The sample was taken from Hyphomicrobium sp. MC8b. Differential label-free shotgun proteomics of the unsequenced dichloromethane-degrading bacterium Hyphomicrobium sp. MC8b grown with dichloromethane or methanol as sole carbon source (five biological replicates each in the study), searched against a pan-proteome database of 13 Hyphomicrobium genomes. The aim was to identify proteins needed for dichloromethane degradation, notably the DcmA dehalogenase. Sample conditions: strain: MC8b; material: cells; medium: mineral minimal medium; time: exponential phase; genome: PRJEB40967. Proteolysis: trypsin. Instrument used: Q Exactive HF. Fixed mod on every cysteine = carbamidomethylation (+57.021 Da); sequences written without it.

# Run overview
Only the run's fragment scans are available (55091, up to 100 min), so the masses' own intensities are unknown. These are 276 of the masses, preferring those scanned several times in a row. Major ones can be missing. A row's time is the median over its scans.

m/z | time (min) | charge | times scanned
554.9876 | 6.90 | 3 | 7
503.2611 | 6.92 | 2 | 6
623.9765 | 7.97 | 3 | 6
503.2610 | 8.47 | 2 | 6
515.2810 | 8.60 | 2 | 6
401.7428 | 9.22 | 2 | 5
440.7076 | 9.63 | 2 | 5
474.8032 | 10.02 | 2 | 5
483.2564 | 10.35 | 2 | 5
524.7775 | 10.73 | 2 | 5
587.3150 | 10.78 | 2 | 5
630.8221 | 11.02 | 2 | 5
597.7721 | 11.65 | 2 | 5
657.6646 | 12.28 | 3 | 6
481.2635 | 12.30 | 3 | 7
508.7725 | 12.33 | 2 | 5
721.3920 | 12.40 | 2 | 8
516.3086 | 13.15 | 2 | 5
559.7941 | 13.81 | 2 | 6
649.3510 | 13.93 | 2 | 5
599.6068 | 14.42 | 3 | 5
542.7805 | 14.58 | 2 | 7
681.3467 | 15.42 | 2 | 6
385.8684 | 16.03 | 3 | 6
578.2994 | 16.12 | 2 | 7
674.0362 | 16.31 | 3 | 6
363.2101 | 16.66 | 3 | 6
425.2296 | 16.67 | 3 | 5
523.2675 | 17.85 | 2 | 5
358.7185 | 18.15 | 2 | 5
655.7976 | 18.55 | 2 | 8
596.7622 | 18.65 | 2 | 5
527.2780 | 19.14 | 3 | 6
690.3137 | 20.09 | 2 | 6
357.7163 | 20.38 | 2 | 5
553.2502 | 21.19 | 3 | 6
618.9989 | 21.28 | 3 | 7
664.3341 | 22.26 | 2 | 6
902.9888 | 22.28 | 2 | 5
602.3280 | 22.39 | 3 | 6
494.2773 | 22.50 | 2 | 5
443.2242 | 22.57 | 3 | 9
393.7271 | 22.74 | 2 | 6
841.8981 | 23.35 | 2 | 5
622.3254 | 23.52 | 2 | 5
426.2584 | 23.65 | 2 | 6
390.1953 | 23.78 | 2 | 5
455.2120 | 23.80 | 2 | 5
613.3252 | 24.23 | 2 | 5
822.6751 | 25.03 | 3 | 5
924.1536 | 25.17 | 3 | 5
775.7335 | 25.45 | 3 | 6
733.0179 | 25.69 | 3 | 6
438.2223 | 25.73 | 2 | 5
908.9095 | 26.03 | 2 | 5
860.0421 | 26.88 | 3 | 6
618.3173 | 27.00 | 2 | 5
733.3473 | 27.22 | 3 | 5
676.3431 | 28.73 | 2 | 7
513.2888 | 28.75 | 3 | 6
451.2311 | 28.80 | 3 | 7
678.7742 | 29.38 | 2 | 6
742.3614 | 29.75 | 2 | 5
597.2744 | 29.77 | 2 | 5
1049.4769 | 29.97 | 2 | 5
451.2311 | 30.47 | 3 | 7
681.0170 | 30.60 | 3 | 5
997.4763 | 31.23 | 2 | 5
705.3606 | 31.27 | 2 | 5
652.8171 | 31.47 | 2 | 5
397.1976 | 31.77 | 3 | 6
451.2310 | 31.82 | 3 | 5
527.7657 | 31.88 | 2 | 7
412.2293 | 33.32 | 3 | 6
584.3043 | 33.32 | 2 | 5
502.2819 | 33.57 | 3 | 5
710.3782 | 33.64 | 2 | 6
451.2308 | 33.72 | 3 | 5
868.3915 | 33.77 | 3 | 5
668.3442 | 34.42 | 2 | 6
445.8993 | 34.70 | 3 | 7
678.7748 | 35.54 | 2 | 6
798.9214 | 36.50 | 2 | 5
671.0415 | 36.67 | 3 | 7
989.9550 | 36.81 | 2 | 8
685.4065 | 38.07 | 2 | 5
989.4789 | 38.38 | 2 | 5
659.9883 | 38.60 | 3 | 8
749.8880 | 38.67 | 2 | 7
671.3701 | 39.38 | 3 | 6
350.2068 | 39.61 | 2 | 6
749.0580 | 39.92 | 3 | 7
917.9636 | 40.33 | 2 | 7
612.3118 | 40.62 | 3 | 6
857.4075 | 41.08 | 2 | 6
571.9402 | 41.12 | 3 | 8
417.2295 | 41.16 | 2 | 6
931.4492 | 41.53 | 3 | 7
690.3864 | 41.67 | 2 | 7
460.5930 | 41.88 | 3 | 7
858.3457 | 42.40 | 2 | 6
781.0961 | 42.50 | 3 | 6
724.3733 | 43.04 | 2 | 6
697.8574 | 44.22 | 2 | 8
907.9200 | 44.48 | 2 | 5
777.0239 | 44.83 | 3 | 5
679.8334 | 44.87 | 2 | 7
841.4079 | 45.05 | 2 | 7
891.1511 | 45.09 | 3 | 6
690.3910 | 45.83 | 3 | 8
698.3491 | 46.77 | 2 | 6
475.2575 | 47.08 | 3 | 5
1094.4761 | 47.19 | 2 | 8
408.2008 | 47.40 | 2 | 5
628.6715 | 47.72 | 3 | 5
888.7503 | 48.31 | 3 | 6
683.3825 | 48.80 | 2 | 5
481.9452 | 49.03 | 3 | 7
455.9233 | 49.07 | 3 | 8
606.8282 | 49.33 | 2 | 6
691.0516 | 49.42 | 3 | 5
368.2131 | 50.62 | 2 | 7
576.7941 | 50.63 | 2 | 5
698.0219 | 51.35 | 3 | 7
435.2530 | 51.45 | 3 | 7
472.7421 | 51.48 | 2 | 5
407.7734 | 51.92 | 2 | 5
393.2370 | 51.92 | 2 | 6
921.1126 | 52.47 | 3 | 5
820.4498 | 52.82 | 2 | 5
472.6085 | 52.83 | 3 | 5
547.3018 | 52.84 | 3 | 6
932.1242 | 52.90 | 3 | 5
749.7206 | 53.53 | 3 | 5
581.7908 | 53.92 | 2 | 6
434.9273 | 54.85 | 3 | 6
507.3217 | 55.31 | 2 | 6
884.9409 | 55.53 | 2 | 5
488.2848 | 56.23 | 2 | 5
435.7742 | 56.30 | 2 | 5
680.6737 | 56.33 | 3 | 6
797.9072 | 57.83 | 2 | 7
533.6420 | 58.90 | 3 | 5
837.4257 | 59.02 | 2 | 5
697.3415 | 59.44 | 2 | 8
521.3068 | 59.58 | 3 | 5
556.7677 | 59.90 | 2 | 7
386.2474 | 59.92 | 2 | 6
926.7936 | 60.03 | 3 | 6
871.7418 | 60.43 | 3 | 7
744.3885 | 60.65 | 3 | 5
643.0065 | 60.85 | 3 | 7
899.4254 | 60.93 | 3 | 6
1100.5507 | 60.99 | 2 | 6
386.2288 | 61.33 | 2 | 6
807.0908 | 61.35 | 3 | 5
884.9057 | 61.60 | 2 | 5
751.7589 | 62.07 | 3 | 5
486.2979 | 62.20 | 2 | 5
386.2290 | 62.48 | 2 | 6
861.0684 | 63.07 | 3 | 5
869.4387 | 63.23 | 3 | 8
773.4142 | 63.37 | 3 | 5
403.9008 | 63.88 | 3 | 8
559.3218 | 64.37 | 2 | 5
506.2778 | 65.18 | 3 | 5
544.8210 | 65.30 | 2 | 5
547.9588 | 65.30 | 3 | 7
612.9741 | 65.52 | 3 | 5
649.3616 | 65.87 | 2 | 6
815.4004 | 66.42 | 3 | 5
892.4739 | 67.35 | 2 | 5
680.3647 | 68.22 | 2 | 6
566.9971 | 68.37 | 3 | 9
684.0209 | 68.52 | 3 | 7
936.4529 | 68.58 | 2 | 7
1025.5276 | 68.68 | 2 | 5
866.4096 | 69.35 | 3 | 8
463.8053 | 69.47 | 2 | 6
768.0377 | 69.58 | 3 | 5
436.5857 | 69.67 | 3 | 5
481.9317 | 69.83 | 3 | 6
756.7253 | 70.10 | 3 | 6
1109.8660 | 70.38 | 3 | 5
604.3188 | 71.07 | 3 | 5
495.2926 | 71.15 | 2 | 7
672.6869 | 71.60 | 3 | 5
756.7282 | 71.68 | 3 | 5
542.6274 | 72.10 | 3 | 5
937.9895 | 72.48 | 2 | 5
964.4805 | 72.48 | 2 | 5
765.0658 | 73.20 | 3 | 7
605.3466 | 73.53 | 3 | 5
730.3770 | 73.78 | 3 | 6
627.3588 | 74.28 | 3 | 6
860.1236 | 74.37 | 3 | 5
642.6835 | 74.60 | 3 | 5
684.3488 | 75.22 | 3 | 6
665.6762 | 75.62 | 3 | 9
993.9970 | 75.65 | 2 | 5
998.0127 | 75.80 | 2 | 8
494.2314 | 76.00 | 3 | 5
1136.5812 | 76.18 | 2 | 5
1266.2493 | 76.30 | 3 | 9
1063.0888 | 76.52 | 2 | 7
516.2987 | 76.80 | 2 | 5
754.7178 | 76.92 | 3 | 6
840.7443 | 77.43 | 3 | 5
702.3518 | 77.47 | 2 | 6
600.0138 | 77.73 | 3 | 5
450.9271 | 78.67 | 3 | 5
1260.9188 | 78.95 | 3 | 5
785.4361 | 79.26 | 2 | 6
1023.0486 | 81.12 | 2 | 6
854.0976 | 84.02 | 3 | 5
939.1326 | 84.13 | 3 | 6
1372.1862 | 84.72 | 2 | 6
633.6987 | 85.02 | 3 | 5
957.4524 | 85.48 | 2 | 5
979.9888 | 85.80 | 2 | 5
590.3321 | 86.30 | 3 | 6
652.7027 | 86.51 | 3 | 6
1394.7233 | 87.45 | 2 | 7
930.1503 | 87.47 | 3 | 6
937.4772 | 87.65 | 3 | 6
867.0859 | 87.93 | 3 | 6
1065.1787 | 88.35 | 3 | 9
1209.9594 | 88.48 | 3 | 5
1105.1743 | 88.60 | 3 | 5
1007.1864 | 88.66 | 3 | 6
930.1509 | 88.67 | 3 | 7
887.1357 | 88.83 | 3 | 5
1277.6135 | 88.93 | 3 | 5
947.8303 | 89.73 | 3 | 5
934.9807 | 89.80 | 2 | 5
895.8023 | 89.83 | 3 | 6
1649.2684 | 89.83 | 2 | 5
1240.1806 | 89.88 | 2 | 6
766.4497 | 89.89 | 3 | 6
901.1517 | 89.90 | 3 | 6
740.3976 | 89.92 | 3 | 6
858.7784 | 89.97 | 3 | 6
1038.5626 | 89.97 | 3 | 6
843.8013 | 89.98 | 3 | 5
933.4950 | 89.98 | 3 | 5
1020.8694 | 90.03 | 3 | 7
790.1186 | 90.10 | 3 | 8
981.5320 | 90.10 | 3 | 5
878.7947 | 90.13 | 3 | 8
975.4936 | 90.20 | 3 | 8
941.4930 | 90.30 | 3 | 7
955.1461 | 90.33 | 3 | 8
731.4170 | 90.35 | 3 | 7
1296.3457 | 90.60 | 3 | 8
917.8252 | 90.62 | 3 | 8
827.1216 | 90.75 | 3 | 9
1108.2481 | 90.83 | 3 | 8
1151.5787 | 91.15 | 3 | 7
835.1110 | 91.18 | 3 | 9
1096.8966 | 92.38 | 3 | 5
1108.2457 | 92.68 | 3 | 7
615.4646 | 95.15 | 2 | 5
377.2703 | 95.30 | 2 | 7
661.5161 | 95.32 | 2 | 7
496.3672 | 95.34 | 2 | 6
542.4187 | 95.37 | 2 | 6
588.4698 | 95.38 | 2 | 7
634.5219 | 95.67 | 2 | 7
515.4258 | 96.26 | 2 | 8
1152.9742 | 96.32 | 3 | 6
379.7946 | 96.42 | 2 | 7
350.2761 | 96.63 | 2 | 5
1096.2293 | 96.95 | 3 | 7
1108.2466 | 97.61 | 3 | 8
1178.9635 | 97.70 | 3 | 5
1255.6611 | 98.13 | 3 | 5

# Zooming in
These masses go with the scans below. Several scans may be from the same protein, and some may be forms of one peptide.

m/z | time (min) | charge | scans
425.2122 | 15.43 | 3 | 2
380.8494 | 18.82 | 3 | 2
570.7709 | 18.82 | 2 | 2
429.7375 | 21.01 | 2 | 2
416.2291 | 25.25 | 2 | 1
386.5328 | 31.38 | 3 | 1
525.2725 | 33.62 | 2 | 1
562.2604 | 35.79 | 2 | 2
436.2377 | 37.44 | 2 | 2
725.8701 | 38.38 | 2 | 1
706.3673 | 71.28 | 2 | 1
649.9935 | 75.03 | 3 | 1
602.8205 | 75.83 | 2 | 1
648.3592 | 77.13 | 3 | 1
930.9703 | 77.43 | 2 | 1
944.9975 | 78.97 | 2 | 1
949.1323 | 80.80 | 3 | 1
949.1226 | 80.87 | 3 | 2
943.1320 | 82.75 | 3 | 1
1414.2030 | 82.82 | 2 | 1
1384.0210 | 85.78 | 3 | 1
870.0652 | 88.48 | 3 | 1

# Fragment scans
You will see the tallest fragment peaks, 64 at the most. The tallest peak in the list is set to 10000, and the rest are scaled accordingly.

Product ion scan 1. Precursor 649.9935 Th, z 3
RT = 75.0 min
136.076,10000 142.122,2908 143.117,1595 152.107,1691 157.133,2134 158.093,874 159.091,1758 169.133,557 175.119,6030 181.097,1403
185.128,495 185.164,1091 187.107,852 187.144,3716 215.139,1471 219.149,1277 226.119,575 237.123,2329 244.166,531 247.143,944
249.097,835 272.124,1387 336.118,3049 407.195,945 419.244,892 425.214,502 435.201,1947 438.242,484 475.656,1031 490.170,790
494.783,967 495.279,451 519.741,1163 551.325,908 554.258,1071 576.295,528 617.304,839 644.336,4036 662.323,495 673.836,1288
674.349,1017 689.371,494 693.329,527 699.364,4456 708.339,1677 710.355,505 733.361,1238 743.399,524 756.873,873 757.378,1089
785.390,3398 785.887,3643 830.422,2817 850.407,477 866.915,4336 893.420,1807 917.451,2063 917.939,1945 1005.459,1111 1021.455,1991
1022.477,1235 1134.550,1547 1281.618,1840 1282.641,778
Marked peaks: 136.076 [Imm-Y], 158.093 [y1-NH3], 175.119 [y1], 187.144 [a2], 215.139 [b2], 219.149 [internal-VF-CO], 247.143 [internal-VF], 272.124 [internal-GDV], 336.118 [internal-YGD], 425.214 [y3], 554.258 [y4], 576.295 [y9^2], 693.329 [y5-NH3], 699.364 [y11^2], 710.355 [y5], 756.873 [y12^2], 757.378 [y12^2 iso1], 785.390 [y13^2], 785.887 [y13^2 iso1], 866.915 [y14^2], 893.420 [y7-NH3], 917.451 [y15^2], 1021.455 [y8-NH3], 1134.550 [y9-NH3], 1281.618 [y10-NH3]
Best hit: LTYGDVFLQAEREYSR picked at isotope +1 (confident, 99%)

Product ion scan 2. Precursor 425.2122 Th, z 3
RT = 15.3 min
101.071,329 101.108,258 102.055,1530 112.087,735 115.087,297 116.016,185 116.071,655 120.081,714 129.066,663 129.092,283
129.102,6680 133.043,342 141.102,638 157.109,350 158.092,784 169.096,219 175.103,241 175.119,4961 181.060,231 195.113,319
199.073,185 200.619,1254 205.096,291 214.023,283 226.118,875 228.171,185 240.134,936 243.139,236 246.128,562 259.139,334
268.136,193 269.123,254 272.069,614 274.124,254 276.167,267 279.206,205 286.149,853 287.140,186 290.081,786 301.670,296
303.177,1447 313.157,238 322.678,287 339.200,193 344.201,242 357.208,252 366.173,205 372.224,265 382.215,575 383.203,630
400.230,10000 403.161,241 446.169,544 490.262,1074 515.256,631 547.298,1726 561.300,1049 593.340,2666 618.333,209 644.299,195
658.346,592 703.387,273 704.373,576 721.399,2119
Marked peaks: 101.071 [Imm-Q], 101.108 [Imm-K], 102.055 [Imm-E], 112.087 [Imm-R-NH3], 133.043 [Imm-C(cam)], 157.109 [y1-H2O], 158.092 [y1-NH3], 175.119 [y1], 200.619 [y3^2], 228.171 [b2], 286.149 [y2-NH3], 303.177 [y2], 339.200 [b3-H2O], 383.203 [y3-NH3], 400.230 [y3], 403.161 [internal-ECL], 515.256 [y4], 644.299 [y5]
Best hit: VKECLEDPQR (confident, 98%)

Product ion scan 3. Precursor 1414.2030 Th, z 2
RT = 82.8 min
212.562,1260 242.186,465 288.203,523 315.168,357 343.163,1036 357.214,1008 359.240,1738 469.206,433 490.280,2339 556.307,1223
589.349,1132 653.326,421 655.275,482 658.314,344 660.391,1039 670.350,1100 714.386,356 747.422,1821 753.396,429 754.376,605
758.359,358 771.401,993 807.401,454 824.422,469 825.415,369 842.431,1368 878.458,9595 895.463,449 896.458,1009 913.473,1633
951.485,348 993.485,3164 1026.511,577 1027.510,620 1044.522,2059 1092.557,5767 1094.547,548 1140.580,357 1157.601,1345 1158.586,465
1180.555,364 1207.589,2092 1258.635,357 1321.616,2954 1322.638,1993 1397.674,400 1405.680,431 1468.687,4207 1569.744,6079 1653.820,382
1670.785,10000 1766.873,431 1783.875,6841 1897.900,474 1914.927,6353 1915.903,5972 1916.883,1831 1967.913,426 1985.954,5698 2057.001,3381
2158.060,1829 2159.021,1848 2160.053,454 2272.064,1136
Marked peaks: 242.186 [b2], 288.203 [y2], 315.168 [internal-KDA], 357.214 [b3], 359.240 [y3], 490.280 [y4], 556.307 [b5], 589.349 [y5], 653.326 [b6-NH3], 660.391 [y6], 670.350 [b6], 747.422 [y7], 753.396 [b7-H2O], 754.376 [b7-NH3], 771.401 [b7], 824.422 [b8-H2O], 825.415 [b8-NH3], 842.431 [b8], 878.458 [y8], 895.463 [b9-H2O], 896.458 [b9-NH3], 913.473 [b9], 993.485 [y9], 1026.511 [b10-H2O], 1027.510 [b10-H2O iso1], 1044.522 [b10], 1092.557 [y10], 1140.580 [b11-NH3], 1157.601 [b11], 1207.589 [y11], 1258.635 [b12], 1321.616 [y12], 1405.680 [p-NH3^2], 1468.687 [y13], 1569.744 [y14], 1670.785 [y15], 1766.873 [y16-NH3], 1783.875 [y16], 1897.900 [y17-NH3], 1914.927 [y17], 1967.913 [y18-H2O], 1985.954 [y18], 2057.001 [y19], 2158.060 [y20], 2272.064 [y21]
Best hit: LKDAQNTAAMLTTFNDVDMSAVMALR (fairly confident, 90%)

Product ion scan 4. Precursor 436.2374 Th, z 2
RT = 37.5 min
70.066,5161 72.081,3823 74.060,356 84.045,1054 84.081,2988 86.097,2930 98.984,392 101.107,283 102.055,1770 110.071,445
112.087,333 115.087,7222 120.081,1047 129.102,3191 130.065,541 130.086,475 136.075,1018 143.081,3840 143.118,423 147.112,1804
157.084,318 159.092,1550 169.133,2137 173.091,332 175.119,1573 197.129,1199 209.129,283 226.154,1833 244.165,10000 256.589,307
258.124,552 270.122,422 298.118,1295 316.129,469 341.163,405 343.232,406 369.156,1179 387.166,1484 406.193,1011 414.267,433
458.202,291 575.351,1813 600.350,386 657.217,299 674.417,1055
Marked peaks: 70.066 [Imm-P], 72.081 [Imm-V], 84.045 [Imm-E-H2O], 84.081 [Imm-K-NH3], 101.107 [Imm-K], 102.055 [Imm-E], 115.087 [a2], 129.102 [y1-H2O], 130.086 [y1-NH3], 143.081 [b2], 147.112 [y1], 159.092 [Imm-W], 169.133 [internal-VP-CO], 197.129 [internal-VP], 226.154 [y2-H2O], 244.165 [y2], 258.124 [internal-WA], 298.118 [internal-EW-H2O], 316.129 [internal-EW], 343.232 [y3], 369.156 [internal-AEW-H2O], 387.166 [internal-AEW], 414.267 [y4], 458.202 [b4], 600.350 [y5]
Best hit: AAEWAVPK (confident, 99%)

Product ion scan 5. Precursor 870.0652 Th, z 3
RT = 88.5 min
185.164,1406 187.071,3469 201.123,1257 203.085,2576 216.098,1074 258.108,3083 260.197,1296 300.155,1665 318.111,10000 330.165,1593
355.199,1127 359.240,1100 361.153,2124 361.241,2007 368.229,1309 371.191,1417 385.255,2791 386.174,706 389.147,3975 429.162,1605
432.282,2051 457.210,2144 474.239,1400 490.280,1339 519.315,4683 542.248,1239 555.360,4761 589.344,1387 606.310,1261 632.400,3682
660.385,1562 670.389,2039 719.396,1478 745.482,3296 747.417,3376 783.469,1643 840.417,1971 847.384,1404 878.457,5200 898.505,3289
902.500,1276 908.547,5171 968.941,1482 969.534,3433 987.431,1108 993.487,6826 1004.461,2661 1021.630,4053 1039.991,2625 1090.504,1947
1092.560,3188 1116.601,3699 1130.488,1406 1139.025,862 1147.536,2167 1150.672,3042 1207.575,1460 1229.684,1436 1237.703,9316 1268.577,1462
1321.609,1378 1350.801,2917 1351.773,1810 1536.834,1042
Marked peaks: no ion series assigned
Best hit: no reliable match

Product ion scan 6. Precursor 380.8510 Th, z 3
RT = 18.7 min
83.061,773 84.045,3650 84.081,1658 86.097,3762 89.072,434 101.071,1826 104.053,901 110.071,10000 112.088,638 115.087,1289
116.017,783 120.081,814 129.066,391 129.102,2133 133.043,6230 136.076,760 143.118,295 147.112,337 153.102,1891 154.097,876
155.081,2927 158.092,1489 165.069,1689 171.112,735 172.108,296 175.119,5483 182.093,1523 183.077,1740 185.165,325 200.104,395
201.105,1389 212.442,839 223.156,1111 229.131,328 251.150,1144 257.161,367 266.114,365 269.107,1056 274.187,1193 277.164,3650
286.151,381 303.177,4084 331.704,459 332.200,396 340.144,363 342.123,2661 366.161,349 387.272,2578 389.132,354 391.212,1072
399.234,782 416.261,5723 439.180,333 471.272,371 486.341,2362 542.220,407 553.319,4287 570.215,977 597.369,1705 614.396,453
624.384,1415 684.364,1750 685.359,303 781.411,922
Marked peaks: 84.045 [Imm-Q-NH3], 86.097 [Imm-L/I], 101.071 [a1], 104.053 [Imm-M], 110.071 [Imm-H], 112.088 [Imm-R-NH3], 129.066 [internal-GA], 133.043 [Imm-C(cam)], 143.118 [internal-LG-CO], 158.092 [y1-NH3], 171.112 [internal-LG], 172.108 [a2], 175.119 [y1], 182.093 [b2-H2O], 183.077 [b2-NH3], 200.104 [b2], 223.156 [internal-HL-CO], 229.131 [y2-NH3], 251.150 [internal-HL], 269.107 [internal-MH], 277.164 [y5^2], 286.151 [y3-NH3], 303.177 [y3], 342.123 [b3-H2O], 366.161 [internal-PMH], 389.132 [internal-CPM], 391.212 [y7^2], 399.234 [y4-NH3], 416.261 [y4], 439.180 [b4-H2O], 553.319 [y5], 570.215 [b5-H2O], 684.364 [y6], 781.411 [y7]
Best hit: QACPMHLGAR (confident, 99%)

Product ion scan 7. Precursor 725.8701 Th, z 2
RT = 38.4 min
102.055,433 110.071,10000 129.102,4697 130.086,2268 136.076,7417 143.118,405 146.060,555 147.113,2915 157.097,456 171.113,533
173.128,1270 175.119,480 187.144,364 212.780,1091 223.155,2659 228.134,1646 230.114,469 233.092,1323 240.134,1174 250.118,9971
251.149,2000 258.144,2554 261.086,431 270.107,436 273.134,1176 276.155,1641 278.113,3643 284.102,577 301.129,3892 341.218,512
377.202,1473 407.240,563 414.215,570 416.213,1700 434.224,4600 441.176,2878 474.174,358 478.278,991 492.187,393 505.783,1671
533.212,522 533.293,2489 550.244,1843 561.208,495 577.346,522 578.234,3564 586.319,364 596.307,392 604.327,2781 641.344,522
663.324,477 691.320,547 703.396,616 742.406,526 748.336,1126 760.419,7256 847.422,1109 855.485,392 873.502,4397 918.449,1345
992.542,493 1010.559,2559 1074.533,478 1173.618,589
Marked peaks: 102.055 [Imm-E], 110.071 [Imm-H], 129.102 [y1-H2O], 130.086 [y1-NH3], 136.076 [Imm-Y], 143.118 [internal-IG-CO], 147.113 [y1], 157.097 [internal-GV], 171.113 [internal-IG], 223.155 [internal-HI-CO], 228.134 [internal-GVA], 250.118 [a2], 251.149 [internal-HI], 258.144 [y2-H2O], 261.086 [b2-NH3], 273.134 [internal-YH-CO], 276.155 [y2], 278.113 [b2], 301.129 [internal-YH], 341.218 [internal-IGVA], 377.202 [y3], 407.240 [internal-HIGV], 414.215 [internal-YHI], 416.213 [y4-H2O], 434.224 [y4], 441.176 [b3], 505.783 [y10^2], 533.293 [y5], 561.208 [b4-NH3], 578.234 [b4], 586.319 [y6-H2O], 604.327 [y6], 663.324 [a5], 691.320 [b5], 703.396 [y7], 742.406 [y8-H2O], 748.336 [b6], 760.419 [y8], 855.485 [y9-H2O], 873.502 [y9], 918.449 [b8], 992.542 [y10-H2O], 1010.559 [y10], 1074.533 [b10], 1173.618 [y11]
Best hit: NYYHIGVAVGTEK (confident, 99%)

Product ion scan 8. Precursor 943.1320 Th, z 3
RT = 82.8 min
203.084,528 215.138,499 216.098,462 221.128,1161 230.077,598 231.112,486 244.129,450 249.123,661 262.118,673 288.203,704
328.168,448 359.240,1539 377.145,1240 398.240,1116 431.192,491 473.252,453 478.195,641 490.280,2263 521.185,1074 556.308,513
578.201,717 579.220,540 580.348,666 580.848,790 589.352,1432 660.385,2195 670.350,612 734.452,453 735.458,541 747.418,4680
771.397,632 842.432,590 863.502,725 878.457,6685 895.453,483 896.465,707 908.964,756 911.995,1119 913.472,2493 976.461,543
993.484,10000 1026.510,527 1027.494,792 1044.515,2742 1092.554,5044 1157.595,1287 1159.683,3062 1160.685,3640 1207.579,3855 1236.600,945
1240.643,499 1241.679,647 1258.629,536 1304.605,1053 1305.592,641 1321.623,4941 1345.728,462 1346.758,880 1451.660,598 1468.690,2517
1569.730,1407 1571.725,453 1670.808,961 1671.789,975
The same neutral mass as scan 3, at another charge and at about the same time. Shared peaks include scan 3's y7, y8, y9, y10, y11, y12, y13 and y14.
Marked peaks: 203.084 [internal-AM], 215.138 [internal-LT], 216.098 [internal-NT], 221.128 [internal-TF-CO], 230.077 [internal-ND], 231.112 [internal-TF-H2O], 244.129 [internal-KD], 249.123 [internal-TF], 262.118 [internal-FN], 288.203 [y2], 359.240 [y3], 377.145 [internal-FND], 473.252 [y4-NH3], 478.195 [internal-TFND], 490.280 [y4], 556.308 [b5], 589.352 [y5], 660.385 [y6], 670.350 [b6], 747.418 [y7], 771.397 [b7], 842.432 [b8], 878.457 [y8], 913.472 [b9], 976.461 [y9-NH3], 993.484 [y9], 1026.510 [b10-H2O], 1027.494 [b10-NH3], 1044.515 [b10], 1092.554 [y10], 1157.595 [b11], 1207.579 [y11], 1240.643 [b12-H2O], 1304.605 [y12-NH3], 1321.623 [y12], 1451.660 [y13-NH3], 1468.690 [y13], 1569.730 [y14]
Best hit: LKDAQNTAAMLTTFNDVDMSAVMALR (confident, 99%)

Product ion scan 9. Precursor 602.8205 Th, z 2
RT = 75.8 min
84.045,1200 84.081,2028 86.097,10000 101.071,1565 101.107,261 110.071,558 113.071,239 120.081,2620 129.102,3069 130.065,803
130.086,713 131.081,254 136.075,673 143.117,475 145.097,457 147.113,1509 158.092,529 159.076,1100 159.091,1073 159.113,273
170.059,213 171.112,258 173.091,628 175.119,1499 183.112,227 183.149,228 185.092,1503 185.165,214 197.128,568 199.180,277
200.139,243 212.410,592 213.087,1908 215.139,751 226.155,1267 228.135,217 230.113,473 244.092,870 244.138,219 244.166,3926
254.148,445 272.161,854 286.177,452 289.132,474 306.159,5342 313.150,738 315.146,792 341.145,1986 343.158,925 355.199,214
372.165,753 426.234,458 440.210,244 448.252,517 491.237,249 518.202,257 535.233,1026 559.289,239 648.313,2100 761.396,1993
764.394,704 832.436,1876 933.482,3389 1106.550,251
Marked peaks: 86.097 [Imm-L/I], 131.081 [a2], 143.117 [internal-GI-CO], 145.097 [internal-TA-CO], 158.092 [y1-NH3], 159.076 [b2], 171.112 [internal-GI], 173.091 [internal-TA], 175.119 [y1], 197.128 [internal-IT-H2O], 200.139 [internal-LN-CO], 215.139 [internal-IT], 228.135 [internal-LN], 244.166 [a3], 254.148 [b3-H2O], 272.161 [b3], 286.177 [internal-ITA], 289.132 [y2-NH3], 306.159 [y2], 343.158 [internal-LND], 355.199 [b4-H2O], 426.234 [b5-H2O], 518.202 [y4-NH3], 535.233 [y4], 648.313 [y5], 761.396 [y6], 832.436 [y7], 933.482 [y8]
Best hit: TGITALLNDMR (confident, 99%)

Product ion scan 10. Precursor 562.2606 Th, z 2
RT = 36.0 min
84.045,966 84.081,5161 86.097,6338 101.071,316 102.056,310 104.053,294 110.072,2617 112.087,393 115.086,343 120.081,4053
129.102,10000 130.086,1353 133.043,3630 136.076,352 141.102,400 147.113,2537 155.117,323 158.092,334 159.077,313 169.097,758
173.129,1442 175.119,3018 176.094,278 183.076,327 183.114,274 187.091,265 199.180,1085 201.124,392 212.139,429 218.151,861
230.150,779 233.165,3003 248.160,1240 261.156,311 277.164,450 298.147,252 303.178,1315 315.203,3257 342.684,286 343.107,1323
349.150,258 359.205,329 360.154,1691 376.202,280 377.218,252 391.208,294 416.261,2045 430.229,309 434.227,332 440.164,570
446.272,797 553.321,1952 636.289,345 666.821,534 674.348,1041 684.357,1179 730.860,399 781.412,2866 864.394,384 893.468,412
Relative to scan 6, the neutral mass is about 17.02 Da lighter. Recurring here: that scan's y1, y3, y4, y5, y5^2, y6, y7 and y7^2. Moved by the same mass: scan 6's b2 to 183.076.
Marked peaks: 84.045 [a1], 86.097 [Imm-L/I], 101.071 [Imm-Q], 104.053 [Imm-M], 110.072 [Imm-H], 112.087 [Imm-R-NH3], 133.043 [Imm-C(cam)], 158.092 [y1-NH3], 175.119 [y1], 183.076 [b2], 277.164 [y5^2], 303.178 [y3], 342.684 [y6^2], 343.107 [b3], 391.208 [y7^2], 416.261 [y4], 440.164 [b4], 553.321 [y5], 684.357 [y6], 781.412 [y7]
Best hit: [-17.0265]-QACPMHLGAR (confident, 99%)

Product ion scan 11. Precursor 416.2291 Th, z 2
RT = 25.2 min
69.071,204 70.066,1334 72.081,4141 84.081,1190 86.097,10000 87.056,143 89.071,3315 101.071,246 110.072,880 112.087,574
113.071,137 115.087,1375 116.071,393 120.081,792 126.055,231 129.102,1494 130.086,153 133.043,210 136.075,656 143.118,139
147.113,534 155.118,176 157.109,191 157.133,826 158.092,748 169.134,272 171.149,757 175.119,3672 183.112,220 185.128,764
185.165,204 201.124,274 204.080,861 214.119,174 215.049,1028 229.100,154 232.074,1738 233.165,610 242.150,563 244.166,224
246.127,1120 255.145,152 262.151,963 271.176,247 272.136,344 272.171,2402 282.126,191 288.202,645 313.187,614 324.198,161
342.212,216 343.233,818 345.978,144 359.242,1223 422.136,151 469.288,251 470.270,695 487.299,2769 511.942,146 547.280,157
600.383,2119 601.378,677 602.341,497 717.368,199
Marked peaks: 86.097 [Imm-L/I], 101.071 [Imm-Q], 112.087 [Imm-R-NH3], 133.043 [Imm-C(cam)], 157.109 [y1-H2O], 157.133 [internal-AL-CO], 158.092 [y1-NH3], 175.119 [y1], 185.128 [internal-AL], 204.080 [a2], 232.074 [b2], 242.150 [internal-IQ], 271.176 [y2-NH3], 288.202 [y2], 313.187 [internal-IQA], 342.212 [y3-NH3], 359.242 [y3], 469.288 [y4-H2O], 470.270 [y4-NH3], 487.299 [y4], 600.383 [y5]
Best hit: ACIQALR (fairly confident, 90%)

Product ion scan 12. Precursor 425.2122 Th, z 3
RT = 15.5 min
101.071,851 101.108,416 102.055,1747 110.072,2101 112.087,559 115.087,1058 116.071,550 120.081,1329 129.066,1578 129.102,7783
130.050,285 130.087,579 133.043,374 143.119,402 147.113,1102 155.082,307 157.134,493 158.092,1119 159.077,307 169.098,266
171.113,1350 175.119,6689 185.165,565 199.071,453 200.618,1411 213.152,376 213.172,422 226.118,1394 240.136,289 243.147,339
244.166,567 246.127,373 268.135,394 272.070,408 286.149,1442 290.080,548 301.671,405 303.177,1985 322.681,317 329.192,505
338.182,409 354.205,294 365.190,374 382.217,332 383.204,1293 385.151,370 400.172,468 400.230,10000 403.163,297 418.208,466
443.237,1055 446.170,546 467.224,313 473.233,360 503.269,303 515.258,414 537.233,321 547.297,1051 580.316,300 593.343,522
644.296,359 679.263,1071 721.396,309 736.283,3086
The same precursor as scan 2 and at about the same time. The peaks in common include scan 2's y1, y2, y3, y3^2, y4 and y5.
Marked peaks: 101.071 [Imm-Q], 101.108 [Imm-K], 102.055 [Imm-E], 112.087 [Imm-R-NH3], 133.043 [Imm-C(cam)], 158.092 [y1-NH3], 175.119 [y1], 200.618 [y3^2], 286.149 [y2-NH3], 303.177 [y2], 382.217 [y3-H2O], 383.204 [y3-NH3], 385.151 [internal-ECL-H2O], 400.230 [y3], 403.163 [internal-ECL], 515.258 [y4], 644.296 [y5]
Best hit: VKECLEDPQR (fairly confident, 95%)

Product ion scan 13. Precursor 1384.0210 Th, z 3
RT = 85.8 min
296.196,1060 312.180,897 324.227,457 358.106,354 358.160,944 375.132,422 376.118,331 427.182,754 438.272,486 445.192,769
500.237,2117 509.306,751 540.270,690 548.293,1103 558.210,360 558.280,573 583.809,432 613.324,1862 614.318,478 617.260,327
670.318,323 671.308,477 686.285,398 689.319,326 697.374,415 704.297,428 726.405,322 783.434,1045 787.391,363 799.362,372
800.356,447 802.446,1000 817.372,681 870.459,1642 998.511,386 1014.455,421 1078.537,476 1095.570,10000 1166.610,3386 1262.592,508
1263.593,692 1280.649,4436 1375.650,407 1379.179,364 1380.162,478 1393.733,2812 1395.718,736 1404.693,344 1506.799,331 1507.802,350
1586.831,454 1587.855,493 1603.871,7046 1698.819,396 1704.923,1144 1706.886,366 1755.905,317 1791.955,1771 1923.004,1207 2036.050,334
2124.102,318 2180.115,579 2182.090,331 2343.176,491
Marked peaks: 296.196 [b3-H2O], 312.180 [y2], 324.227 [internal-PIL], 358.106 [internal-EDM-H2O], 358.160 [internal-IED], 375.132 [internal-DMQ], 376.118 [internal-EDM], 438.272 [internal-PILN], 445.192 [internal-SIED], 500.237 [y4], 509.306 [internal-PILNA], 540.270 [b5-H2O], 548.293 [y10^2], 558.280 [b5], 583.809 [y11^2], 613.324 [y5], 671.308 [b6-H2O], 689.319 [b6], 697.374 [y13^2], 726.405 [y6], 783.434 [y7], 799.362 [b7-H2O], 800.356 [b7-NH3], 802.446 [y15^2], 817.372 [b7], 870.459 [y8], 998.511 [y9], 1014.455 [b10-H2O], 1078.537 [y10-NH3], 1095.570 [y10], 1166.610 [y11], 1262.592 [b12-H2O], 1263.593 [b12-H2O iso1], 1280.649 [y12], 1375.650 [b13-H2O], 1379.179 [y27^2], 1393.733 [y13], 1506.799 [y14], 1507.802 [y14 iso1], 1586.831 [y15-NH3], 1603.871 [y15], 1704.923 [y16], 1791.955 [y17], 1923.004 [y18], 2036.050 [y19], 2180.115 [y21], 2343.176 [y22]
Best hit: LSIEDMQGGTFTISNGGVYGSLMSTPILNAPQSGILGMHR (confident, 99%)

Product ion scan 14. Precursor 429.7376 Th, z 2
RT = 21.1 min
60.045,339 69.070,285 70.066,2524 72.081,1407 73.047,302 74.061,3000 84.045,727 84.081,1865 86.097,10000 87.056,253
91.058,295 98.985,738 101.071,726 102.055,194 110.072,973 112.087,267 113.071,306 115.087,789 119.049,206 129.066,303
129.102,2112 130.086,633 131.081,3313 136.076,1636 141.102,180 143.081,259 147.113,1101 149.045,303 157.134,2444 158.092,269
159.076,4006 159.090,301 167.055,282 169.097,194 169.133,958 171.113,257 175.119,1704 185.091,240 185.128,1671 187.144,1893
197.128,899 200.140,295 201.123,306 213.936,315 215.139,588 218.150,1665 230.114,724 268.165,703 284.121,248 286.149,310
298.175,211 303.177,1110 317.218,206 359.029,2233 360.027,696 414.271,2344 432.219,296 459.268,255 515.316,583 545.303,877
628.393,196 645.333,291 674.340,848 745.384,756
Marked peaks: 84.045 [Imm-E-H2O], 86.097 [Imm-L/I], 101.071 [Imm-Q], 102.055 [Imm-E], 112.087 [Imm-R-NH3], 157.134 [a2], 158.092 [y1-NH3], 175.119 [y1], 185.128 [b2], 286.149 [y2-NH3], 303.177 [y2], 432.219 [y3], 545.303 [y4], 674.340 [y5], 745.384 [y6]
Best hit: LAEIEQR (fairly confident, 95%)

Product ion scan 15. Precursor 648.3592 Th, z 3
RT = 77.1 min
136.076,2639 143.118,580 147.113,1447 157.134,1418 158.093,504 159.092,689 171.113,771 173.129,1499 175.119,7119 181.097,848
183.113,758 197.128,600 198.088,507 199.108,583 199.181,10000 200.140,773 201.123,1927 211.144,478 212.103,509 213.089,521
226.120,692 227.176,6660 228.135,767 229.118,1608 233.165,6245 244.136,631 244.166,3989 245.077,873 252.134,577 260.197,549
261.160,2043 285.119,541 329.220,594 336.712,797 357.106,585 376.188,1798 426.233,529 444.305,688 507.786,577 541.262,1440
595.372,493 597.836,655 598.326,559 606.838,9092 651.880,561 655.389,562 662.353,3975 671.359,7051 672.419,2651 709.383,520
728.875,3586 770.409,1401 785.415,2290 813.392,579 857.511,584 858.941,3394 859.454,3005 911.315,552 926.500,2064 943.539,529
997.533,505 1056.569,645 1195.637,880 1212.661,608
Marked peaks: 158.093 [y1-NH3], 171.113 [internal-PT-CO], 175.119 [y1], 181.097 [internal-PT-H2O], 199.108 [internal-PT], 199.181 [a2], 201.123 [internal-LD-CO], 227.176 [b2], 228.135 [internal-AGV], 229.118 [internal-LD], 233.165 [internal-LF-CO], 245.077 [internal-DE], 261.160 [internal-LF], 336.712 [y5^2], 376.188 [internal-FLD], 426.233 [internal-PTAGV], 444.305 [y3], 507.786 [y9^2], 541.262 [internal-PTAGVD], 597.836 [y11-H2O^2], 598.326 [y11-NH3^2], 606.838 [y11^2], 655.389 [y5-NH3], 662.353 [y12-H2O^2], 671.359 [y12^2], 672.419 [y5], 728.875 [y13^2], 770.409 [y6-NH3], 785.415 [y14^2], 858.941 [y15^2], 926.500 [y8-NH3], 943.539 [y8], 997.533 [y9-NH3], 1195.637 [y11-NH3], 1212.661 [y11]
Best hit: ILFLDEPTAGVDVELRR (confident, 99%)

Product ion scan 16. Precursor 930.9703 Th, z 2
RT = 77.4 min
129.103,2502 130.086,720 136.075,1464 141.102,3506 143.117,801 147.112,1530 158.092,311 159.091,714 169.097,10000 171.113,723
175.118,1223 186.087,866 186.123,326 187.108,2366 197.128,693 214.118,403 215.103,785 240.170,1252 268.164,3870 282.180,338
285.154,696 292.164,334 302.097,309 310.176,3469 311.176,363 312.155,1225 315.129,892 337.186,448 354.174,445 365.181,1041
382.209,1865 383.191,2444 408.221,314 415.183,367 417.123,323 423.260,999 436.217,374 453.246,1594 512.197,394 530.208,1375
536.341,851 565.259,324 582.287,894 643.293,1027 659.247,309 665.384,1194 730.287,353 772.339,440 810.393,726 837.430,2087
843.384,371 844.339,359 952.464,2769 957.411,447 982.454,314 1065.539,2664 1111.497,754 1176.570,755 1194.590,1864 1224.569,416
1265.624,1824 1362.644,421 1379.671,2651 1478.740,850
Marked peaks: no ion series assigned
Best hit: unknown

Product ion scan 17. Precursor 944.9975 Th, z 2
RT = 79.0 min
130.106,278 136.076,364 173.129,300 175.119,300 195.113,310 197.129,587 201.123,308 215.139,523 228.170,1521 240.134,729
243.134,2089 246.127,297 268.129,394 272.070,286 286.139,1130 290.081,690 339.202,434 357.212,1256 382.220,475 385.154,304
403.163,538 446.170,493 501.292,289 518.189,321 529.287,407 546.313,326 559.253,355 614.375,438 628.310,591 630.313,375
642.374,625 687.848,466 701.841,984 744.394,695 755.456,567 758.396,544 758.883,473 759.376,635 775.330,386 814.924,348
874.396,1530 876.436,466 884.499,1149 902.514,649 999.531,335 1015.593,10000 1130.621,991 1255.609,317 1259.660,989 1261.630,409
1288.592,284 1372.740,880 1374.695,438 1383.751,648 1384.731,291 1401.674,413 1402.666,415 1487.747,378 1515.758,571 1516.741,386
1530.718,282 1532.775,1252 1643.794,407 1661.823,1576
Relative to scan 2, this peptide measures about 615.37 Da heavier. The peaks in common include that scan's b2. Moved by the same mass: scan 2's y3 to 1015.593 (y8 here), y4 to 1130.621 (y9 here), y5 to 1259.660 (y10 here).
Marked peaks: 228.170 [b2], 243.134 [y2-H2O], 272.070 [internal-EC-H2O], 290.081 [internal-EC], 339.202 [b3-H2O], 357.212 [b3], 382.220 [internal-PQR], 385.154 [internal-ECL-H2O], 403.163 [internal-ECL], 518.189 [internal-CLED], 529.287 [internal-PQRF], 628.310 [b10^2], 642.374 [internal-PQRFI], 701.841 [b11^2], 755.456 [internal-PQRFIL], 759.376 [b6], 814.924 [b13^2], 874.396 [b7], 1015.593 [y8], 1130.621 [y9], 1255.609 [b10], 1259.660 [y10], 1372.740 [y11], 1402.666 [b11], 1515.758 [b12], 1532.775 [y12], 1643.794 [y13-H2O], 1661.823 [y13]
Best hit: VKECLEDPQRFILEL (confident, 99%)

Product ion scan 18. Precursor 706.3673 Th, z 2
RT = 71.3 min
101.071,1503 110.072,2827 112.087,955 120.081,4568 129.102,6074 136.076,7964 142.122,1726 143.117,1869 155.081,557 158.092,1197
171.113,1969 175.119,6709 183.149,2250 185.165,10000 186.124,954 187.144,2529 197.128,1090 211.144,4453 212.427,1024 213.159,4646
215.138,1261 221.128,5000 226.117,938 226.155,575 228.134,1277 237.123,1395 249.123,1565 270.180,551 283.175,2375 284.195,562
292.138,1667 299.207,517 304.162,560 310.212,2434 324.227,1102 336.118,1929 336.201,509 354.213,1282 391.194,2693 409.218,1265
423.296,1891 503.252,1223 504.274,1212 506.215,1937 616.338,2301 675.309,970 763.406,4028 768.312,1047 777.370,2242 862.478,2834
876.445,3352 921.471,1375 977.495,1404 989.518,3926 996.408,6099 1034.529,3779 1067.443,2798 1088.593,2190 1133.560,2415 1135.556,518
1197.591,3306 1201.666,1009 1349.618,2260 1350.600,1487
Marked peaks: 101.071 [Imm-Q], 112.087 [Imm-R-NH3], 120.081 [Imm-F], 136.076 [Imm-Y], 158.092 [y1-NH3], 175.119 [y1], 187.144 [a2], 197.128 [b2-H2O], 215.138 [b2], 304.162 [y2], 336.118 [internal-YGD], 503.252 [y4], 616.338 [y5], 763.406 [y6], 862.478 [y7], 977.495 [y8], 1034.529 [y9], 1197.591 [y10]
Best hit: LTYGDVFLQAER (confident, 99%)

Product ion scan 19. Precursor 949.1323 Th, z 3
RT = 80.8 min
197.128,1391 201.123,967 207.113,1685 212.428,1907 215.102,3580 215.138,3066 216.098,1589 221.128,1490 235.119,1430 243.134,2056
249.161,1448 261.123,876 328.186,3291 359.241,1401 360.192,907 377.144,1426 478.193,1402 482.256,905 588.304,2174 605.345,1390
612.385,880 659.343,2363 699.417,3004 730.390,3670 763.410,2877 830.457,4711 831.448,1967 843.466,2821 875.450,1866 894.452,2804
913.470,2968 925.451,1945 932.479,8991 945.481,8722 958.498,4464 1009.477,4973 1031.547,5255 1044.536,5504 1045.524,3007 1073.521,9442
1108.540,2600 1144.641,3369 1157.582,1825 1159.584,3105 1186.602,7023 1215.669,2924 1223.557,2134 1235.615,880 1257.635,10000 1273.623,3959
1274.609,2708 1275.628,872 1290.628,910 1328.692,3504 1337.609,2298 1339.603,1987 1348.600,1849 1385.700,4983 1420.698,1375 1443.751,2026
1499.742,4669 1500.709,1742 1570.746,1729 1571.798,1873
Marked peaks: 359.241 [y3], 605.345 [y5], 612.385 [y6-CH4SO], 659.343 [y6-NH3], 699.417 [y7-CH4SO], 763.410 [y7], 830.457 [y8-CH4SO], 894.452 [y8], 913.470 [b9], 945.481 [y9-CH4SO], 1009.477 [y9], 1108.540 [y10], 1157.582 [b11], 1223.557 [y11], 1273.623 [y12-CH4SO], 1337.609 [y12]
Best hit: LKDAQNTAAMLTTFNDVDMSAVM[+15.9949]ALR picked at isotope +2 (fairly confident, 90%)

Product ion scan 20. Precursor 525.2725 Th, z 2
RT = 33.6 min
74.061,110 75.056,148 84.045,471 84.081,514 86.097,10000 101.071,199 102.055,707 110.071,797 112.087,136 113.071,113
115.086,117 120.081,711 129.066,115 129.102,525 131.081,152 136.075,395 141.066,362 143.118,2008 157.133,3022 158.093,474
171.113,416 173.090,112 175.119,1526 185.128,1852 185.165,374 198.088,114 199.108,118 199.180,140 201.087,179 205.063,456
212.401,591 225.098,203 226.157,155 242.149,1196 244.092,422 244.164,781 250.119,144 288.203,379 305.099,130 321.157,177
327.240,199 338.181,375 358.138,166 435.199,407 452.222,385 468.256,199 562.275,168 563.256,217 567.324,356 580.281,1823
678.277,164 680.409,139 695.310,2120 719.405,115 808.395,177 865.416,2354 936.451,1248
Marked peaks: 84.045 [Imm-Q-NH3], 86.097 [Imm-L/I], 101.071 [Imm-Q], 112.087 [Imm-R-NH3], 129.066 [internal-AG], 136.075 [Imm-Y], 143.118 [internal-GI-CO], 157.133 [a2], 158.093 [y1-NH3], 171.113 [internal-GI], 175.119 [y1], 185.128 [b2], 242.149 [b3], 244.092 [internal-DQ], 321.157 [y2-NH3], 338.181 [y2], 358.138 [internal-DQN], 435.199 [y3-NH3], 452.222 [y3], 562.275 [y4-H2O], 563.256 [y4-NH3], 580.281 [y4], 678.277 [y5-NH3], 695.310 [y5], 808.395 [y6], 865.416 [y7], 936.451 [y8]
Best hit: LAGIDQNYR (confident, 99%)

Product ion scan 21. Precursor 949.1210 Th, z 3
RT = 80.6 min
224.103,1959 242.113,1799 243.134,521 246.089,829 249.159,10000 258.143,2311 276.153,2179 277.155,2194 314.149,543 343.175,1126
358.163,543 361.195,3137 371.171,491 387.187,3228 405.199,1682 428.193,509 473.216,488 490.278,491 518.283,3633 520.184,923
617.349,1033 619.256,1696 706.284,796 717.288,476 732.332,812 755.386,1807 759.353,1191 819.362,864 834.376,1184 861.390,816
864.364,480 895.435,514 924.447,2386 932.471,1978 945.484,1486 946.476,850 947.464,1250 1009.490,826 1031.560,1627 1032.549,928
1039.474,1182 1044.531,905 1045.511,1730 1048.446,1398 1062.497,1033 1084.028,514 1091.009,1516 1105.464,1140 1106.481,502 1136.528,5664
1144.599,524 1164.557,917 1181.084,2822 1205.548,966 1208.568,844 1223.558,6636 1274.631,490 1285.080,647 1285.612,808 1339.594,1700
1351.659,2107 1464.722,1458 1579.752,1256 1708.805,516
Marked peaks: 490.278 [y4], 945.484 [y9-CH4SO], 1009.490 [y9], 1045.511 [b10], 1136.528 [y21-NH3^2], 1205.548 [y11-H2O], 1223.558 [y11]
Best hit: LKDAQN[+0.9840]TAAMLTTFNDVDM[+15.9949]SAVMALR picked at isotope +1 (doubtful, 15%) / LKDAQNTAAMLTTFN[+0.9840]DVDM[+15.9949]SAVMALR picked at isotope +1 (doubtful, 10%)

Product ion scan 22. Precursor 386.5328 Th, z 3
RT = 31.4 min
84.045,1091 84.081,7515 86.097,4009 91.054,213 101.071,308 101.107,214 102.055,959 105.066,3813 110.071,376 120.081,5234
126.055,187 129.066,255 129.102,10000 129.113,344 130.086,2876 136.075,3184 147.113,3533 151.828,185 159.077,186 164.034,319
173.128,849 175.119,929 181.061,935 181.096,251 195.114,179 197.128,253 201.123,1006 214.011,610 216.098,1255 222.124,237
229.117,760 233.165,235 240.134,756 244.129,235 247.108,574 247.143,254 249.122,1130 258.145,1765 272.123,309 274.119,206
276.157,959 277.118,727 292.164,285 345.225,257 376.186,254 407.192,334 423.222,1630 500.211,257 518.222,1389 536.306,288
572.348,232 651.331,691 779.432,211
Marked peaks: 84.045 [Imm-E-H2O], 84.081 [Imm-K-NH3], 86.097 [Imm-L/I], 101.071 [Imm-Q], 101.107 [Imm-K], 102.055 [Imm-E], 120.081 [Imm-F], 129.102 [y1-H2O], 130.086 [y1-NH3], 136.075 [Imm-Y], 147.113 [y1], 216.098 [b2], 258.145 [y2-H2O], 276.157 [y2], 376.186 [internal-DIF], 407.192 [internal-YKD], 423.222 [y3], 536.306 [y4], 651.331 [y5], 779.432 [y6]
Best hit: SQYKDIFEK (confident, 99%)

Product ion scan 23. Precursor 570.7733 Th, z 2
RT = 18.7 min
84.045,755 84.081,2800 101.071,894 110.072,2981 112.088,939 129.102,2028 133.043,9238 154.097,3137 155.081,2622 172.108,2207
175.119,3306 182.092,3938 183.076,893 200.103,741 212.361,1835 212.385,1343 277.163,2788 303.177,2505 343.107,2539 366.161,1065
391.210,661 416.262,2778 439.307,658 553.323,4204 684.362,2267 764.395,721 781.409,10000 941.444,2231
Same neutral mass as scan 6, in a different charge state and at about the same time. The peaks in common include scan 6's y1, y3, y4, y5, y5^2, y6, y7 and y7^2.
Marked peaks: 84.045 [Imm-Q-NH3], 101.071 [a1], 110.072 [Imm-H], 112.088 [Imm-R-NH3], 133.043 [Imm-C(cam)], 172.108 [a2], 175.119 [y1], 182.092 [b2-H2O], 183.076 [b2-NH3], 200.103 [b2], 277.163 [y5^2], 303.177 [y3], 343.107 [b3-NH3], 366.161 [internal-PMH], 391.210 [y7^2], 416.262 [y4], 553.323 [y5], 684.362 [y6], 781.409 [y7], 941.444 [y8]
Best hit: QACPMHLGAR (confident, 99%)

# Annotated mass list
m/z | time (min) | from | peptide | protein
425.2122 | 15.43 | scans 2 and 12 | VKECLEDPQR | Dihydrolipoyllysine-residue succinyltransferase component of 2-oxoglutarate dehydrogenase complex (A0A1I7NSC6)
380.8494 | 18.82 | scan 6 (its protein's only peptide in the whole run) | QACPMHLGAR | Glutathione S-transferase (N0BDZ6) (rests on one peptide)
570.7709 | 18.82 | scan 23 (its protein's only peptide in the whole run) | QACPMHLGAR | Glutathione S-transferase (N0BDZ6) (rests on one peptide)
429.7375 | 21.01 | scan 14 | LAEIEQR | Dihydrolipoyllysine-residue succinyltransferase component of 2-oxoglutarate dehydrogenase complex (A0A1I7NSC6)
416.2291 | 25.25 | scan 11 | ACIQALR | Dihydrolipoyllysine-residue succinyltransferase component of 2-oxoglutarate dehydrogenase complex (A0A1I7NSC6)
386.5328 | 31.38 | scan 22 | SQYKDIFEK | Dihydrolipoyllysine-residue succinyltransferase component of 2-oxoglutarate dehydrogenase complex (A0A1I7NSC6)
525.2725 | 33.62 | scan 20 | LAGIDQNYR | -
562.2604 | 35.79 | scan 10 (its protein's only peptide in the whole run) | [-17.0265]-QACPMHLGAR | Glutathione S-transferase (N0BDZ6) (rests on one peptide)
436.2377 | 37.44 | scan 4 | AAEWAVPK | xseA
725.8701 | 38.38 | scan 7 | NYYHIGVAVGTEK | Dihydrolipoyllysine-residue succinyltransferase component of 2-oxoglutarate dehydrogenase complex (A0A1I7NSC6)
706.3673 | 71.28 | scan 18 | LTYGDVFLQAER | glyQ
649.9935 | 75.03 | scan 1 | LTYGDVFLQAEREYSR picked at isotope +1 | glyQ
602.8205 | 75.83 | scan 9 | TGITALLNDMR | ABC-2 type transport system ATP-binding protein (A0A1I7NL16)
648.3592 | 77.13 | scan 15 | ILFLDEPTAGVDVELRR | ABC-2 type transport system ATP-binding protein (A0A1I7NL16)
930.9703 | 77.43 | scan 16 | no label | -
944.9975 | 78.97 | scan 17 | VKECLEDPQRFILEL | Dihydrolipoyllysine-residue succinyltransferase component of 2-oxoglutarate dehydrogenase complex (A0A1I7NSC6)
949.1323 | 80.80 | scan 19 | LKDAQNTAAMLTTFNDVDMSAVM[+15.9949]ALR picked at isotope +2 | Dihydrolipoyllysine-residue succinyltransferase component of 2-oxoglutarate dehydrogenase complex (A0A1I7NSC6)
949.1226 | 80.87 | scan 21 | LKDAQN[+0.9840]TAAMLTTFNDVDM[+15.9949]SAVMALR picked at isotope +1 (only a guess) | Dihydrolipoyllysine-residue succinyltransferase component of 2-oxoglutarate dehydrogenase complex (A0A1I7NSC6), if the peptide is right
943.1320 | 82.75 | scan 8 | LKDAQNTAAMLTTFNDVDMSAVMALR | Dihydrolipoyllysine-residue succinyltransferase component of 2-oxoglutarate dehydrogenase complex (A0A1I7NSC6)
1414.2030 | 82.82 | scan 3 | LKDAQNTAAMLTTFNDVDMSAVMALR | Dihydrolipoyllysine-residue succinyltransferase component of 2-oxoglutarate dehydrogenase complex (A0A1I7NSC6)
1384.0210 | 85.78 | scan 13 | LSIEDMQGGTFTISNGGVYGSLMSTPILNAPQSGILGMHR | Dihydrolipoyllysine-residue succinyltransferase component of 2-oxoglutarate dehydrogenase complex (A0A1I7NSC6)
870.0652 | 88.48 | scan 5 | no label | -

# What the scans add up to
- Scans 1 and 18: 2 peptides of Glycine--tRNA ligase alpha subunit (glyQ, A0A1I7NQA9, Hyphomicrobium facile). These scans cover residues 207-222 of its 316 residues.
- Scans 2, 3, 7, 8, 11, 12, 13, 14, 17, 19 and 22: 8 peptides of Dihydrolipoyllysine-residue succinyltransferase component of 2-oxoglutarate dehydrogenase complex (SAMN04488557_3218, A0A1I7NSC6, Hyphomicrobium facile). These scans cover residues 221-255, 270-276, 294-306, 321-327, 340-379 and 420-434 of its 434 residues. Scan 21 may belong here too.
- Scans 9 and 15: 2 peptides of ABC-2 type transport system ATP-binding protein (SAMN04488557_2554, A0A1I7NL16, Hyphomicrobium facile). These scans cover residues 155-171 and 270-280 of its 308 residues.